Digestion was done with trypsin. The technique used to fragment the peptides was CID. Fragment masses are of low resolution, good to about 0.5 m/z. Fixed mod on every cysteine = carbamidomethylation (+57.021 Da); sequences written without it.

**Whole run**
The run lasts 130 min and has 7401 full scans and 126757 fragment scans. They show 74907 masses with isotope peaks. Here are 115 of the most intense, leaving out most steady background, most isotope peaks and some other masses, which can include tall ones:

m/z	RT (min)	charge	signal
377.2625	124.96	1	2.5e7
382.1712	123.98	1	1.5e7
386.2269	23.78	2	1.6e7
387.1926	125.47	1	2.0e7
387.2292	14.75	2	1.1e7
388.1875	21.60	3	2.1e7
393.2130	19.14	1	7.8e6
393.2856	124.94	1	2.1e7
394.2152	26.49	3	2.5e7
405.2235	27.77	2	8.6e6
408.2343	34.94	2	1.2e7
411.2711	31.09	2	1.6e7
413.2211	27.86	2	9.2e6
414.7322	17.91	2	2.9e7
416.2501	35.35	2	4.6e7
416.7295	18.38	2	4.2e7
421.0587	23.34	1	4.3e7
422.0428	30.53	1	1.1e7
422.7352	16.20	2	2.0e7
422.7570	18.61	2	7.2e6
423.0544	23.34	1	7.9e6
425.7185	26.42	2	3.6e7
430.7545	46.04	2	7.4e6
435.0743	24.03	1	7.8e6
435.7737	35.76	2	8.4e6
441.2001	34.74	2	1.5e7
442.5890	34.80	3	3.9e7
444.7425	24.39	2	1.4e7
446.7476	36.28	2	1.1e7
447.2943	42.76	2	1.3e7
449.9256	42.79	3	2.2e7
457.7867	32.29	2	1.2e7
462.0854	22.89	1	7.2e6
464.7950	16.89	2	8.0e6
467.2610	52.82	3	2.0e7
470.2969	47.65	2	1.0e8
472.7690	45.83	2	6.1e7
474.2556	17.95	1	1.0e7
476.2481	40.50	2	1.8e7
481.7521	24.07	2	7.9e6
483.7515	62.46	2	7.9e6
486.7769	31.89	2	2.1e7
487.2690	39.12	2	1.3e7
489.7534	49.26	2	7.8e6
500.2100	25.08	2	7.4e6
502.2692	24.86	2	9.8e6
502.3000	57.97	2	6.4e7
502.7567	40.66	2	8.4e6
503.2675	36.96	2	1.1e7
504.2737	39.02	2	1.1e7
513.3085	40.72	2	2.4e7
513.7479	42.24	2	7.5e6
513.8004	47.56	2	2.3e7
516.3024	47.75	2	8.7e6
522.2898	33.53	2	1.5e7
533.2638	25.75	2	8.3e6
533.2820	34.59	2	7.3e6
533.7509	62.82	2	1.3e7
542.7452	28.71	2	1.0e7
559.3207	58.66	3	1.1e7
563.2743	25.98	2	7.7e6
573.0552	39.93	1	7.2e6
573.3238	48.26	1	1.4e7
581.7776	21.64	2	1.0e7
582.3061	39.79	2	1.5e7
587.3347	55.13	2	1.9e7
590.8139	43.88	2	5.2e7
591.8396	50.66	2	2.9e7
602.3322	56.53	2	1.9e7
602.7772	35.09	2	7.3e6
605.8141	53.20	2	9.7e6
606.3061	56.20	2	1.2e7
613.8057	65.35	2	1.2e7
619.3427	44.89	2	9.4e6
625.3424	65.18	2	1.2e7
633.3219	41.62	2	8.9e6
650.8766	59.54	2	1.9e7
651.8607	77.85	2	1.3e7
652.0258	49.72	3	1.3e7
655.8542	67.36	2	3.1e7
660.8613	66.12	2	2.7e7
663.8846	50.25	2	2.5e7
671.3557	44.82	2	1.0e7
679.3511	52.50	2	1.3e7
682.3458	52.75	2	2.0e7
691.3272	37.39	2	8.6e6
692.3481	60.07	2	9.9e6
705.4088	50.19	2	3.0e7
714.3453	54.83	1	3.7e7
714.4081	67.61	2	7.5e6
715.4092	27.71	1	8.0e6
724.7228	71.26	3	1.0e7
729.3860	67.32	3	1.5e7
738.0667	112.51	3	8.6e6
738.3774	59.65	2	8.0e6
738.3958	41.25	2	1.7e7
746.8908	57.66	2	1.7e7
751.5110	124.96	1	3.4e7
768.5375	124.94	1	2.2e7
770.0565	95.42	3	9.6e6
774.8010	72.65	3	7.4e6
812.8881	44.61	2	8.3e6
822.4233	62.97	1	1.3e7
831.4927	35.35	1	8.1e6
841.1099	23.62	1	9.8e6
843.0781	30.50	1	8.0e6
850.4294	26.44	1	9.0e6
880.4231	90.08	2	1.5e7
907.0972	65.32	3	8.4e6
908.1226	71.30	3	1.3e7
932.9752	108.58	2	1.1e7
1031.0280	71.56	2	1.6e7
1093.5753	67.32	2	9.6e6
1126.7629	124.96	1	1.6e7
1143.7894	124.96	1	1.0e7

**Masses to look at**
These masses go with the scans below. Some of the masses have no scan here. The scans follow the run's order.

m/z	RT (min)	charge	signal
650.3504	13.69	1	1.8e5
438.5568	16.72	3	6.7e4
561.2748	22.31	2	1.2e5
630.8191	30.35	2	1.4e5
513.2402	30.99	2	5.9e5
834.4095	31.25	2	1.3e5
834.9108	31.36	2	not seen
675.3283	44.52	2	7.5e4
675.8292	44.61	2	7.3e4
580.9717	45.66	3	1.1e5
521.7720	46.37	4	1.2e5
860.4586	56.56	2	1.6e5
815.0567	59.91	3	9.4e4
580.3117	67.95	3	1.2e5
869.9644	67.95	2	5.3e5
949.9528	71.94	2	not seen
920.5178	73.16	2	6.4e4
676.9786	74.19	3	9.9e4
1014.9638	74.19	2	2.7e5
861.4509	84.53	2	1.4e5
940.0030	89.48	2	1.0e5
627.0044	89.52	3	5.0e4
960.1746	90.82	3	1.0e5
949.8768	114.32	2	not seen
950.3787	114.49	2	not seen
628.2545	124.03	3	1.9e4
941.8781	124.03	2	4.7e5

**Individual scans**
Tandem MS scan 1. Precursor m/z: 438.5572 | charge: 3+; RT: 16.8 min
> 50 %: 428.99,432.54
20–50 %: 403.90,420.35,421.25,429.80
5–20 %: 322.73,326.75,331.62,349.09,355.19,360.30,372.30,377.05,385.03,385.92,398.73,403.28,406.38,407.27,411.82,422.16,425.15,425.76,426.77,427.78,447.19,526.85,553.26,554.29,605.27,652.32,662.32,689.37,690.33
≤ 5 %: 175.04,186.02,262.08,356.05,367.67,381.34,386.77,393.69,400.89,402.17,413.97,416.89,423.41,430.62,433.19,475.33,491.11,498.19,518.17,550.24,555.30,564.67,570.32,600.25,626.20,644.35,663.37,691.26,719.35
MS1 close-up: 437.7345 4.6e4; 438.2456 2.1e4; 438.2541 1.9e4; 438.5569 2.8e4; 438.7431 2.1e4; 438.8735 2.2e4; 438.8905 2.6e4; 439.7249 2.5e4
Matched peaks:
432.54  prec-H2O³⁺
425.15  b10-H2O²⁺
662.32  y7
326.75  b7²⁺
331.62  y7²⁺
553.26  b6
398.73  b9²⁺
372.30  y8-H2O²⁺
447.19  y4
526.85  b12²⁺
355.19  b8²⁺
652.32  b7
554.29  b6 M+1
605.27  y6
175.04  y1
663.37  y7 M+1
262.08  y2
Proposed peptide: HGVTSAVGSANASR [90%]

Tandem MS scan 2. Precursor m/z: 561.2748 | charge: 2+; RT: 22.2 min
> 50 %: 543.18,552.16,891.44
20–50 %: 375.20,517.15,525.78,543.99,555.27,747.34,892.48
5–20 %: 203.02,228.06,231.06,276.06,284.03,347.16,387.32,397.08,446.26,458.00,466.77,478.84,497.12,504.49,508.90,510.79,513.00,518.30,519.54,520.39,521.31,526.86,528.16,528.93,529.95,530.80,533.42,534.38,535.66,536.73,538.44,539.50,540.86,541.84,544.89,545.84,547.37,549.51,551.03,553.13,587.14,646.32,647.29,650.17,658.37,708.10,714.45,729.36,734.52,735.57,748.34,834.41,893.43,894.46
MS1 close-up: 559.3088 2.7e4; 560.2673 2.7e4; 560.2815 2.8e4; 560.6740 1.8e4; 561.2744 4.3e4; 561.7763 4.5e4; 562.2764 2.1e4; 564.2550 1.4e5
Matched peaks:
552.16  prec-H2O²⁺
891.44  y9
517.15  y5
375.20  y3 or b4
747.34  y7 or b8
892.48  y9 M+1
646.32  y6
231.06  b2
446.26  y4
834.41  y8
729.36  y7-H2O or b8-H2O
647.29  y6 M+1
203.02  a2
510.79  y10²⁺
518.30  y5 M+1
347.16  a4
587.14  b6-H2O
Proposed peptide: TEGSTEAASLR [99%]

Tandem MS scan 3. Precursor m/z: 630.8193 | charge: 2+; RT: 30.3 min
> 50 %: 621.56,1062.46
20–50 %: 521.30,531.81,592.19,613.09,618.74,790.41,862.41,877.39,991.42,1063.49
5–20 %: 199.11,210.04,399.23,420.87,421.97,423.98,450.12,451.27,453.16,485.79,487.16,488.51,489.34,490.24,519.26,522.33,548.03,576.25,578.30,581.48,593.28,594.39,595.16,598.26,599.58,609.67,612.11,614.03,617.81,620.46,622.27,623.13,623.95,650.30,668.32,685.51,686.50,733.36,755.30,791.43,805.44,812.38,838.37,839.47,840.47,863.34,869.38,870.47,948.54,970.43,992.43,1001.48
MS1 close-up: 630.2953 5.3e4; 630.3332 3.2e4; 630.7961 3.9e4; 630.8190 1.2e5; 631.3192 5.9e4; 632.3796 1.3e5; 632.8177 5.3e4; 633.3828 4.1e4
Matched peaks:
1062.46  y10
621.56  prec-H2O²⁺
862.41  y8
531.81  y10²⁺
1063.49  y10 M+1
991.42  y9
199.11  b2
581.48  y11²⁺
399.23  b4
805.44  y7
490.24  y4
863.34  y8 M+1
1001.48  b10
487.16  y9-H2O²⁺
992.43  y9 M+1
Proposed peptide: VVAEGDEATELK [99%]

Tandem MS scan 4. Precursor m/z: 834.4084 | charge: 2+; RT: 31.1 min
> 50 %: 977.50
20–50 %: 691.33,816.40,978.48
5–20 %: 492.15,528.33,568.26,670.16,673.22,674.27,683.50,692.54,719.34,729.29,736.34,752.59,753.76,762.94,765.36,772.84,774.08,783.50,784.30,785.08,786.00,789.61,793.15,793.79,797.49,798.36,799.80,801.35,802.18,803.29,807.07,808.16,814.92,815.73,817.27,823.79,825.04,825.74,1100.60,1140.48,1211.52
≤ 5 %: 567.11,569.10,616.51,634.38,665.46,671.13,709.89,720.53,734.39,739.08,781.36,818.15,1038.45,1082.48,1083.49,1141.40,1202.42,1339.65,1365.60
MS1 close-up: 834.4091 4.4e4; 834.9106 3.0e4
Matched peaks:
977.50  y9
691.33  b6
978.48  y9 M+1
1140.48  y10
528.33  b5
1211.52  y11
674.27  b6-NH3
673.22  b6-H2O
1339.65  y12
1141.40  y10 M+1
665.46  y5
Proposed peptide: VTQQAYPGTGQAQYR [99%]

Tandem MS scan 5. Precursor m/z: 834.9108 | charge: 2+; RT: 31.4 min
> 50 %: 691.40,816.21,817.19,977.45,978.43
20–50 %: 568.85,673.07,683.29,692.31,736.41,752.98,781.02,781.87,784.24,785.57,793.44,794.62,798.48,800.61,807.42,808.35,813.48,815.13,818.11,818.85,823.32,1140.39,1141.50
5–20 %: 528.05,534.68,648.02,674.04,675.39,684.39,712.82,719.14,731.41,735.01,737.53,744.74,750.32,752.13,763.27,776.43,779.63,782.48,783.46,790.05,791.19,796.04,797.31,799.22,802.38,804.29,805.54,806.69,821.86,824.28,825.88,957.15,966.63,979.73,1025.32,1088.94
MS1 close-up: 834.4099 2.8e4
Matched peaks: -
Proposed peptide: no reliable match

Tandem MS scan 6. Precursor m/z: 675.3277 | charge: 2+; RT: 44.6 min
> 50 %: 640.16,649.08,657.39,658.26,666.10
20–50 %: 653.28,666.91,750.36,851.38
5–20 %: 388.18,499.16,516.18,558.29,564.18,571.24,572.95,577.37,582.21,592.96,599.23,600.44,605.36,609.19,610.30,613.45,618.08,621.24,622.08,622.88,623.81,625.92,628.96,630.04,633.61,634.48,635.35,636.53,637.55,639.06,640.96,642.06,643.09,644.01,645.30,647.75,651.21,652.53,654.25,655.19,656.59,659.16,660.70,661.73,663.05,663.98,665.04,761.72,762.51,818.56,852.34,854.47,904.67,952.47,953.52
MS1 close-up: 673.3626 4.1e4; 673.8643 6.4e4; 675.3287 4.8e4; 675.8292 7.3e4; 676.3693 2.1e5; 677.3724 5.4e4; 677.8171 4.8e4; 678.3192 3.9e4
Matched peaks:
666.10  prec-H2O²⁺
750.36  y6
653.28  b6-H2O
851.38  y7
558.29  y9²⁺
952.47  y8
516.18  y4
582.21  b5-H2O
852.34  y7 M+1
654.25  b6-H2O M+1
953.52  y8 M+1
388.18  y3
Proposed peptide: FSYTTAYQNVR [99%]

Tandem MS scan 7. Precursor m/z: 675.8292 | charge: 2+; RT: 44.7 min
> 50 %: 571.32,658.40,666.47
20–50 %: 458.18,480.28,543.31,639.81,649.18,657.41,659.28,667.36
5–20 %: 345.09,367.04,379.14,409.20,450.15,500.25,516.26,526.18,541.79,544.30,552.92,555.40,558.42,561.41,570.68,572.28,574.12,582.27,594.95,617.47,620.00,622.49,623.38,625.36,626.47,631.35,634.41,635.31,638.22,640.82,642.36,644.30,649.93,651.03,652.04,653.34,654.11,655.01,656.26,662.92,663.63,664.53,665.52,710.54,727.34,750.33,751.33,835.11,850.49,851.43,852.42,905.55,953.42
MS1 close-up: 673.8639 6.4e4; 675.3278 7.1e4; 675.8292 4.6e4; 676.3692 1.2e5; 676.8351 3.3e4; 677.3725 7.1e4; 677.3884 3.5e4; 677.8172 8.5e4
Matched peaks:
666.47  prec-H2O²⁺
558.42  y9²⁺
653.34  b6-H2O
750.33  y6
851.43  y7
516.26  y4
751.33  y6 M+1
582.27  b5-H2O
Proposed peptide: FSYTTAYQNVR via the M+1 peak [70%]

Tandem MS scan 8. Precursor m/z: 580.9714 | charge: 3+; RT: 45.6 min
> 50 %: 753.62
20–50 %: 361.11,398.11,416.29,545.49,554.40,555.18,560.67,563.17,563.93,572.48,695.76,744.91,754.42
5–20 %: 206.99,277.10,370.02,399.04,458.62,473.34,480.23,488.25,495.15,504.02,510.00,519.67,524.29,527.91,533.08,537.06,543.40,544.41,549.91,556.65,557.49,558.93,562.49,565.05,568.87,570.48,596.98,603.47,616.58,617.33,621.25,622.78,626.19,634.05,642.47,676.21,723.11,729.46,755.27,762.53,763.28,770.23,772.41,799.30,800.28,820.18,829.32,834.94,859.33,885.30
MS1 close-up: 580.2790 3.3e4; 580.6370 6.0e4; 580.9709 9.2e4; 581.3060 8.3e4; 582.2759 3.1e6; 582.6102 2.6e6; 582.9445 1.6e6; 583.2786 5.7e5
Matched peaks:
753.62  y14²⁺
560.67  b11²⁺
416.29  y7²⁺
695.76  y13²⁺
676.21  b7-H2O
834.94  y15²⁺
621.25  y5
524.29  y9²⁺
480.23  y8²⁺ or a5
504.02  b10²⁺
763.28  b8-H2O
Proposed peptide: AYDGTDASKPIYVAIR via the M+1 peak [99%]

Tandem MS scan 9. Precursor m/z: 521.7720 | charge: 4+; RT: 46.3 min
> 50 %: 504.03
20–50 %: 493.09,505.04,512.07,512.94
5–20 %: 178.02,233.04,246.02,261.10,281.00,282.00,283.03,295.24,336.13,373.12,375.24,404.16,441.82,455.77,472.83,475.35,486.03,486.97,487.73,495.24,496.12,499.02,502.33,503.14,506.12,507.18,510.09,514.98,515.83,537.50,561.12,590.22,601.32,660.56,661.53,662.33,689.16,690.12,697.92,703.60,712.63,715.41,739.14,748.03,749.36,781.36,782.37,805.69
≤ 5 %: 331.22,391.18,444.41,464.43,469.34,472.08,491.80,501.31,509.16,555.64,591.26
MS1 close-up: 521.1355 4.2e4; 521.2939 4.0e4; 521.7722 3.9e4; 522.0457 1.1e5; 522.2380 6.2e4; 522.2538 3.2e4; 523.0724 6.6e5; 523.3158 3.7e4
Matched peaks:
475.35  y4 or b4-NH3
697.92  y12²⁺
537.50  b14³⁺
590.22  y5
662.33  b11²⁺ or a6
712.63  b12²⁺
404.16  y3
Proposed peptide: IQLHPTHPWLVTADANDR [98%]

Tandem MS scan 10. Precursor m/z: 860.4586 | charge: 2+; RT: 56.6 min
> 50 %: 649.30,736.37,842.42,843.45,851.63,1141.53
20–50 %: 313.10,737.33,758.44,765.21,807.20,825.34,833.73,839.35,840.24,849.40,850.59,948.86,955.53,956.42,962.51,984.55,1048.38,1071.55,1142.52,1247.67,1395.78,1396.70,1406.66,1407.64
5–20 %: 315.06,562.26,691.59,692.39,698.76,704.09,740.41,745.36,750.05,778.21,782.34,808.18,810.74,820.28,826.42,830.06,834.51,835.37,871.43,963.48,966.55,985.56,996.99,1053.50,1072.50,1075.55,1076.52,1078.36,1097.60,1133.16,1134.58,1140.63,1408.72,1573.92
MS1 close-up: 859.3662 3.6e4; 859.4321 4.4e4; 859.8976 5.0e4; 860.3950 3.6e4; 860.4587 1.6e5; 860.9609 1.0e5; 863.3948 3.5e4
Matched peaks:
736.37  y7
649.30  y6
851.63  prec-H2O²⁺
849.40  y8
1071.55  b12
984.55  b11
962.51  y9
850.59  y8 M+1
758.44  b9
1247.67  y12
737.33  y7 M+1
871.43  b10
963.48  y9 M+1
966.55  b11-H2O
740.41  b9-H2O
1573.92  b17
562.26  y5
1072.50  b12 M+1
1075.55  y10
985.56  b11 M+1
1140.63  b13-H2O
1053.50  b12-H2O
Proposed peptide: GGSTAVTAILISSNDSVK [90%]

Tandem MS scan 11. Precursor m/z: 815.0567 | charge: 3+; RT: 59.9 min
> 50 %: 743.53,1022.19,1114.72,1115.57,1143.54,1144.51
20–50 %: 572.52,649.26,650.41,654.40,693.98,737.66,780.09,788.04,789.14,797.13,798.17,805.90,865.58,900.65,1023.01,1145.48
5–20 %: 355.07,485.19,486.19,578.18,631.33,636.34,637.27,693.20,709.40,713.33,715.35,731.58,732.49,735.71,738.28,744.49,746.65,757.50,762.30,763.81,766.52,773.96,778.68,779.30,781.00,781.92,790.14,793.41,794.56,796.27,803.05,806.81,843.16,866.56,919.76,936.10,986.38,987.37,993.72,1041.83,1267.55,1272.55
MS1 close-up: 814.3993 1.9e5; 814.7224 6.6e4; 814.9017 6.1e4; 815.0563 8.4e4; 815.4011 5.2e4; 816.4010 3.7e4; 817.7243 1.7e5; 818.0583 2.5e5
Matched peaks:
1114.72  y21²⁺
1022.19  y19²⁺
900.65  y16²⁺
936.10  y17²⁺
636.34  b12²⁺
843.16  y15²⁺
713.33  y7-NH3
993.72  y18²⁺
Proposed peptide: TLGQGDADCSEHVNDILAQVATK via the M+1 peak [70%]

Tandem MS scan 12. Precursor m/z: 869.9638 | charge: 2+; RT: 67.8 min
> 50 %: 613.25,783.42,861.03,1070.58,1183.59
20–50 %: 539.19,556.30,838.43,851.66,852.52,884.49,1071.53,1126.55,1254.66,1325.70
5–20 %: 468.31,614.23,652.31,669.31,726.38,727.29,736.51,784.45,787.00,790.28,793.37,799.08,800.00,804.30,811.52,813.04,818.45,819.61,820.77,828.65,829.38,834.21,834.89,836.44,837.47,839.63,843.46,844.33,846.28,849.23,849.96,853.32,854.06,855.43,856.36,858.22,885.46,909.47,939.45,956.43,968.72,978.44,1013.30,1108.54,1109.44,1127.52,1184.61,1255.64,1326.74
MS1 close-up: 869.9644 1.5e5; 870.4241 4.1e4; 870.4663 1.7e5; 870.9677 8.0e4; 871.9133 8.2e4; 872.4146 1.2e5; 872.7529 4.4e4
Matched peaks:
613.25  y6
861.03  prec-H2O²⁺
1070.58  y10
783.42  y8
1183.59  y11
884.49  y9
1126.55  b11
556.30  b6 or y5
1071.53  y10 M+1
539.19  b6-NH3
1325.70  y13
838.43  b8-NH3
1254.66  y12
652.31  b7-NH3
855.43  b8
784.45  y8 M+1
1326.74  y13 M+1
614.23  y6 M+1
1255.64  y12 M+1
956.43  b9
837.47  b8-H2O
885.46  y9 M+1
726.38  y7
1108.54  b11-H2O
1184.61  y11 M+1
1127.52  b11 M+1
669.31  b7
839.63  b8-NH3 M+1
939.45  b9-NH3
856.36  b8 M+1
Proposed peptide: QEGVAALWTGIGPNVAR [99%]

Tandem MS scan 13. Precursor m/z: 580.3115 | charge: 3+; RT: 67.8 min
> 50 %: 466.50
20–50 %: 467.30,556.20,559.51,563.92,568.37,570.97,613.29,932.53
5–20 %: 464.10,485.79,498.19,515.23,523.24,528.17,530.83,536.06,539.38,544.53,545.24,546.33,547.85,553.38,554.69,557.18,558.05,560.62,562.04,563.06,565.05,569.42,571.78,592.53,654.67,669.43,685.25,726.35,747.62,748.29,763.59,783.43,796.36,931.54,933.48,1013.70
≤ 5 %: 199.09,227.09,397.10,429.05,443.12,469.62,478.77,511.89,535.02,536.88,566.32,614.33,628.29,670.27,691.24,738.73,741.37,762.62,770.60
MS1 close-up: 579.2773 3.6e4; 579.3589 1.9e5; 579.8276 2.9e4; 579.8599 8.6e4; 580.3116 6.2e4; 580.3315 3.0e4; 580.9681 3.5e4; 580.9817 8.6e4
Same neutral mass as scan 12, in a different charge state and at about the same time. The peaks in common include that scan's b7, y6, y7 and y8.
Matched peaks:
563.92  b11²⁺
556.20  y5 or b6
613.29  y6
498.19  b10-H2O²⁺
554.69  b11-H2O²⁺
747.62  b15²⁺
592.53  y11²⁺ or b12²⁺
528.17  a6
536.06  y10²⁺
783.43  y8
669.43  b7
726.35  y7
478.77  b9²⁺
614.33  y6 M+1
397.10  b4-NH3
741.37  y15²⁺
Proposed peptide: QEGVAALWTGIGPNVAR [99%]

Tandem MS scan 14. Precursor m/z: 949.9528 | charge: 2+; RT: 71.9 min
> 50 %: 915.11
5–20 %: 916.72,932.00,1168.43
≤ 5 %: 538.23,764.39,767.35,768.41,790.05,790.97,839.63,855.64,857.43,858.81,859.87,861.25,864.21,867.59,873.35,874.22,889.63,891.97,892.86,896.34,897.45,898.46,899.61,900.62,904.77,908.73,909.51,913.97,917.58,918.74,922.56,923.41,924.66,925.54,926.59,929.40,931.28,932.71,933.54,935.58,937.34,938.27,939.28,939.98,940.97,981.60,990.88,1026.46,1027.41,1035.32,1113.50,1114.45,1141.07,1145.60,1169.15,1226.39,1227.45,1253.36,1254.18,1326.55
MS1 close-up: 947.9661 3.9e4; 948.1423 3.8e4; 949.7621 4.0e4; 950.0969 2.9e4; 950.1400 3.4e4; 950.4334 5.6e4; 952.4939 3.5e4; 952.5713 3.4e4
Matched peaks:
1026.46  y8
1027.41  y8 M+1
Proposed peptide: STGVDLVLSCVDNYEAR via the M+1 peak [70%]

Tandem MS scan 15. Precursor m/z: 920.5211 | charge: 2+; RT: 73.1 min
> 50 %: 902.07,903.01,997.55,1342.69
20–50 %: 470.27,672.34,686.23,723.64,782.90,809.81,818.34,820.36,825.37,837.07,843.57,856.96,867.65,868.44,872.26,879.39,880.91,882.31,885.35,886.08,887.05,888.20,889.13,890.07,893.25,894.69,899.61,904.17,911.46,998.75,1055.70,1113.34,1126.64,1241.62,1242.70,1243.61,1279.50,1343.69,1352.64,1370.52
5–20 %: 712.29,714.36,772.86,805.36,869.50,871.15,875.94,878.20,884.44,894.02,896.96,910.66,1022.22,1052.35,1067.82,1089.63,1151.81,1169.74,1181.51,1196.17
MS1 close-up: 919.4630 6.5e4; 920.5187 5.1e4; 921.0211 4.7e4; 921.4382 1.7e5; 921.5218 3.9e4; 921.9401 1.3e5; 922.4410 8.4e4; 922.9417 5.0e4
Matched peaks:
997.55  y9
1342.69  y12
885.35  y16²⁺
1241.62  y11
825.37  b8-H2O
672.34  y6
470.27  y4
911.46  prec-H2O²⁺
1126.64  y10
998.75  y9 M+1
1343.69  y12 M+1
1352.64  b13-H2O
1242.70  y11 M+1
714.36  b7
Proposed peptide: AISLLTDEPEVTTPLLK [90%]

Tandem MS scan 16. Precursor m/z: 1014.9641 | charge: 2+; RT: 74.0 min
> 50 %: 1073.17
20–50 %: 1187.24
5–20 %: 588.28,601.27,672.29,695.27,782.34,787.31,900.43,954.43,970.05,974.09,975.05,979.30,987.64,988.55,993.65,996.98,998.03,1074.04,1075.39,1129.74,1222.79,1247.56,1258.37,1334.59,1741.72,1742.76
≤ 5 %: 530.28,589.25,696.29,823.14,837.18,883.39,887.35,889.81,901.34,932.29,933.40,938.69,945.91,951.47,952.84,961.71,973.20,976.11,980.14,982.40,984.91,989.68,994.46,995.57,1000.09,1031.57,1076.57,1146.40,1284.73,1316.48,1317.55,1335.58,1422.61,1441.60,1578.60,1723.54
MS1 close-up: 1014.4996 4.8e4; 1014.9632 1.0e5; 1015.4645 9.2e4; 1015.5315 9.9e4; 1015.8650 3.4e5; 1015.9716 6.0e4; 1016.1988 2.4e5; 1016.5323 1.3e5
Matched peaks:
1741.72  b17
695.27  y6
1334.59  b14
1075.39  b11
1742.76  b17 M+1
1247.56  b13
782.34  y7
954.43  y9
883.39  y8
1146.40  b12
696.29  y6 M+1
1335.58  b14 M+1
1076.57  b11 M+1
1316.48  b14-H2O
1578.60  b16
887.35  b9-H2O
1317.55  b14-H2O M+1
Proposed peptide: DVPSSTGTCGLATSPFYPTA [90%]

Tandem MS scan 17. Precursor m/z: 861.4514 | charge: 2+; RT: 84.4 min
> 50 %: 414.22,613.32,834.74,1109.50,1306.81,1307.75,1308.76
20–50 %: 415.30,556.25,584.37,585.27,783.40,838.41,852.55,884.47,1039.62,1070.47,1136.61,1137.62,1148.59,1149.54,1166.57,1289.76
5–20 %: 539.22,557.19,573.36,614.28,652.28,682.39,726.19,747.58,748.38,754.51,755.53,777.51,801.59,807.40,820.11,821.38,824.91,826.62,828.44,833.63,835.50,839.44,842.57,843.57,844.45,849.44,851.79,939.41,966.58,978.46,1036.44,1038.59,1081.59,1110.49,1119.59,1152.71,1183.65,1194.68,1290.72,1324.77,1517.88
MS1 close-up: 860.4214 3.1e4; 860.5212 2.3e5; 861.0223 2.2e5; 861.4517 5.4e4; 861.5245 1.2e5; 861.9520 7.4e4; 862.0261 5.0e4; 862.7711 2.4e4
Relative to scan 13, this peptide measures about 17.02 Da lighter. Recurring here: scan 13's y6 and y8. Moved by the same mass: scan 13's b7 to 652.28.
Matched peaks:
613.32  y6
1109.50  b11
852.55  prec-H2O²⁺
838.41  b8
1148.59  b12-H2O
1149.54  b12-H2O M+1
1070.47  y10
884.47  y9
556.25  y5
783.40  y8
1166.57  b12
539.22  b6
614.28  y6 M+1
939.41  b9
652.28  b7
1110.49  b11 M+1
1183.65  y11
978.46  b10-H2O
821.38  b8-NH3
839.44  b8 M+1
557.19  y5 M+1
Proposed peptide: (-17.03)-QEGVAALWTGIGPNVAR [90%]

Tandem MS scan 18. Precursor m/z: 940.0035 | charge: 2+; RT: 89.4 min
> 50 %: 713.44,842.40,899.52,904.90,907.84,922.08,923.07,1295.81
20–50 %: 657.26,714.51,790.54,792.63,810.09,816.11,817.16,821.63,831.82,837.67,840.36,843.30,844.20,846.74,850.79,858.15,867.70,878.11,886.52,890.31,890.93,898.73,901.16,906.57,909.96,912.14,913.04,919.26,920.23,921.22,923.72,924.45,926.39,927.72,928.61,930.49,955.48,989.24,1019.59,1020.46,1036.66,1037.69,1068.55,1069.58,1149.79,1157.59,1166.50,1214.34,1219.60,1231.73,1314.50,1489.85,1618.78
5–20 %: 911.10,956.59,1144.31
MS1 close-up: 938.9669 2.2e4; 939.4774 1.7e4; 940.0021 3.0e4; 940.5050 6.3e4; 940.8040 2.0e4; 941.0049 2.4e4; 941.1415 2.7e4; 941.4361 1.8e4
Matched peaks:
713.44  y6
842.40  y7
810.09  y13²⁺
1068.55  y9
955.48  y8
843.30  y7 M+1
924.45  b7
1020.46  b8-NH3
1069.58  y9 M+1
714.51  y6 M+1
1166.50  b9
1489.85  b12
1618.78  y13 or b13
1231.73  y10
1019.59  b8-H2O
956.59  y8 M+1
Proposed peptide: FLWNSYLLEPLIENK [99%]

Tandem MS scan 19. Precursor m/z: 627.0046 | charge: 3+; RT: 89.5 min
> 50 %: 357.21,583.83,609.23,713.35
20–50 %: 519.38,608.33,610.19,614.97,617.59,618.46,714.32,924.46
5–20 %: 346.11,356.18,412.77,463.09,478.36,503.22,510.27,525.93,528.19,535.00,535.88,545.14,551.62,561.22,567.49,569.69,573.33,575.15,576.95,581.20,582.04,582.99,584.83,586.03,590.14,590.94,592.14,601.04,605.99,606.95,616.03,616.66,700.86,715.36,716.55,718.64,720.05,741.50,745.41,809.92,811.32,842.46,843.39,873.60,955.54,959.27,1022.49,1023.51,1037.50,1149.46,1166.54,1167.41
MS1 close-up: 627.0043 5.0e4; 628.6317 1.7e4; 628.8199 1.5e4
Same neutral mass as scan 18, in a different charge state and at about the same time. Recurring here: scan 18's b7, b9, y6, y7 and y8.
Matched peaks:
713.35  y6
357.21  y6²⁺
583.83  b9²⁺
714.32  y6 M+1
519.38  b8²⁺
924.46  b7
1166.54  b9
842.46  y7
809.92  y13²⁺ or b13²⁺
811.32  b6
1037.50  b8
535.00  y9²⁺
745.41  b12²⁺
503.22  y4
1167.41  b9 M+1
955.54  y8
510.27  b8-H2O²⁺
478.36  y8²⁺
525.93  y9-H2O²⁺
561.22  b4
412.77  y7-H2O²⁺
Proposed peptide: FLWNSYLLEPLIENK [99%]

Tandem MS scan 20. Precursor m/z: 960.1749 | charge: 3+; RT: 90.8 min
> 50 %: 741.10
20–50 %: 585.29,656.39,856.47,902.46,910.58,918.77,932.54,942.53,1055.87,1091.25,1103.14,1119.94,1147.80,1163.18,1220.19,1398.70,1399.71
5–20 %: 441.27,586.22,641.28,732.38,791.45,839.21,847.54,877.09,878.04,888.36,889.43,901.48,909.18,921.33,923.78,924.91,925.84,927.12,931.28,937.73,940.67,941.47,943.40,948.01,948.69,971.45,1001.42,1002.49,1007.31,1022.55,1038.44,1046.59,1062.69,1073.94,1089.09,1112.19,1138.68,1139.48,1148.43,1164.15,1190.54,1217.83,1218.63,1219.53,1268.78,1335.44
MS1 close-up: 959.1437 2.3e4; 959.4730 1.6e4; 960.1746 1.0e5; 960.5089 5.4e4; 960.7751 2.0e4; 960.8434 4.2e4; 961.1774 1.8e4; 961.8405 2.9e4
Matched peaks:
741.10  y15²⁺
1163.18  y23²⁺
1398.70  b13
1147.80  b22²⁺
585.29  y6
1119.94  y22²⁺
656.39  y7
1399.71  b13 M+1
1103.14  b21-H2O²⁺
1091.25  y21²⁺
856.47  y9
1138.68  b22-H2O²⁺
971.45  y10
847.54  y17²⁺
1062.69  y20²⁺
1112.19  b21²⁺
1046.59  b20-H2O²⁺
586.22  y6 M+1
441.27  b4
1038.44  b10
641.28  b6
Proposed peptide: DIIVISGGPWFNVPQGNLDSLAPAAQAK [90%]

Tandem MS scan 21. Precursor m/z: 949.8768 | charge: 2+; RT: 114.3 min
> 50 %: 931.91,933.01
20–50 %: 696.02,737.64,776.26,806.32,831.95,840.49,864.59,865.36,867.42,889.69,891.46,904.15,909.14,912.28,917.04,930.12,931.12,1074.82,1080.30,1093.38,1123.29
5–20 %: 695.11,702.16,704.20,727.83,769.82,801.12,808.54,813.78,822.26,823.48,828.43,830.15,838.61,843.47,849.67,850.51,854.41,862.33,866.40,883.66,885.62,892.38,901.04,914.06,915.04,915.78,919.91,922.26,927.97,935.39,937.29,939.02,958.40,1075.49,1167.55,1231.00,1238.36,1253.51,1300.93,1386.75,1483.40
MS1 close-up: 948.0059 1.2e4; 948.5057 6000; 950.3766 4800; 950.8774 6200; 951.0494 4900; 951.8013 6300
Matched peaks:
1123.29  y10
776.26  b7
806.32  y7
1093.38  b10
891.46  b8
937.29  y8
892.38  b8 M+1
Proposed peptide: DDADFLVDAMDYAM(+15.99)SGF [90%]

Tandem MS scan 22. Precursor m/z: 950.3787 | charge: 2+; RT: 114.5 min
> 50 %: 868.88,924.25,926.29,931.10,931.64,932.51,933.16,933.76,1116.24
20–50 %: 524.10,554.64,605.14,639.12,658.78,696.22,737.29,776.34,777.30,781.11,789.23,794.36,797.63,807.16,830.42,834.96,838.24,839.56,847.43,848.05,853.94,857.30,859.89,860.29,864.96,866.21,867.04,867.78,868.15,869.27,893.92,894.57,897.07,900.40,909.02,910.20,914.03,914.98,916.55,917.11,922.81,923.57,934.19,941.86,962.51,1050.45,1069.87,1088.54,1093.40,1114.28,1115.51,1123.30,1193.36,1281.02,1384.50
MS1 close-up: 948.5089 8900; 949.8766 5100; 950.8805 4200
Matched peaks: -
Proposed peptide: unidentified

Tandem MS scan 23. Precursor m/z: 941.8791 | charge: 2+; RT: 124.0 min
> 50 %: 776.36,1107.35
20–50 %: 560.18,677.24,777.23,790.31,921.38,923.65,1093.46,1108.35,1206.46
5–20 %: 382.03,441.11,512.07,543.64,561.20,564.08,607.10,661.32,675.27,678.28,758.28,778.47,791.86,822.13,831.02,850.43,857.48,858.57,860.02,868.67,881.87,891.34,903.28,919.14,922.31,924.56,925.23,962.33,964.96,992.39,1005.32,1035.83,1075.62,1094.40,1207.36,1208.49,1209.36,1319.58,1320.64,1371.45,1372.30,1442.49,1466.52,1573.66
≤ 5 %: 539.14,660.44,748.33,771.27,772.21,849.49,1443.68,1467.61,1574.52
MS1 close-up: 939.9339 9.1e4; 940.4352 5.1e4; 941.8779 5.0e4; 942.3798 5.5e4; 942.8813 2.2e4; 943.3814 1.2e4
Compared with scan 21, the neutral mass is about 16.00 Da lighter. The peaks in common include that scan's b7, b8 and b10. Moved by the same mass: that scan's y7 to 790.31, y8 to 921.38, y10 to 1107.35.
Matched peaks:
1107.35  y10
776.36  b7
1206.46  y11
1093.46  b10
1108.35  y10 M+1
790.31  y7
677.24  b6
921.38  y8
777.23  b7 M+1
962.33  b9
1208.49  b11
1442.49  b13
1573.66  b14
1094.40  b10 M+1
891.34  b8
1371.45  b12
1319.58  y12
922.31  y8 M+1
992.39  y9
675.27  y6
678.28  b6 M+1
758.28  b7-H2O
564.08  b5
512.07  y5
1209.36  b11 M+1
1320.64  y12 M+1
441.11  y4
1466.52  y13
1207.36  y11 M+1
1372.30  b12 M+1
903.28  y8-H2O
1574.52  b14 M+1
772.21  y7-H2O
1443.68  b13 M+1
1467.61  y13 M+1
748.33  a7
Proposed peptide: DDADFLVDAMDYAMSGF [99%]

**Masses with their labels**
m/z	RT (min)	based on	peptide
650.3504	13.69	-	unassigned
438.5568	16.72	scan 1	HGVTSAVGSANASR
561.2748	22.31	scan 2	TEGSTEAASLR
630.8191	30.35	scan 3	VVAEGDEATELK
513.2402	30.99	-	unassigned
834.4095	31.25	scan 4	VTQQAYPGTGQAQYR
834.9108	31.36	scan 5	unassigned
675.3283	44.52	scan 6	FSYTTAYQNVR
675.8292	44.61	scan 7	FSYTTAYQNVR via the M+1 peak (uncertain)
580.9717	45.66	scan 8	AYDGTDASKPIYVAIR via the M+1 peak
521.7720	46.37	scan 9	IQLHPTHPWLVTADANDR
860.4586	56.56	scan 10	GGSTAVTAILISSNDSVK
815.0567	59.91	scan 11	TLGQGDADCSEHVNDILAQVATK via the M+1 peak (uncertain)
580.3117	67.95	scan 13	QEGVAALWTGIGPNVAR
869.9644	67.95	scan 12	QEGVAALWTGIGPNVAR
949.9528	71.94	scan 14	STGVDLVLSCVDNYEAR via the M+1 peak (uncertain)
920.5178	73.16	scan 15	AISLLTDEPEVTTPLLK
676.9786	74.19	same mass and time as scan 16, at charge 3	DVPSSTGTCGLATSPFYPTA
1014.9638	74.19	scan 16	DVPSSTGTCGLATSPFYPTA
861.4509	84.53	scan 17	(-17.03)-QEGVAALWTGIGPNVAR
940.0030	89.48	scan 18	FLWNSYLLEPLIENK
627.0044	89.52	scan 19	FLWNSYLLEPLIENK
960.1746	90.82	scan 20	DIIVISGGPWFNVPQGNLDSLAPAAQAK
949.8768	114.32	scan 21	DDADFLVDAMDYAM(+15.99)SGF
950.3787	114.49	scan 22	unassigned
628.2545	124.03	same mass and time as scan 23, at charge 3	DDADFLVDAMDYAMSGF
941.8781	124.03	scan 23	DDADFLVDAMDYAMSGF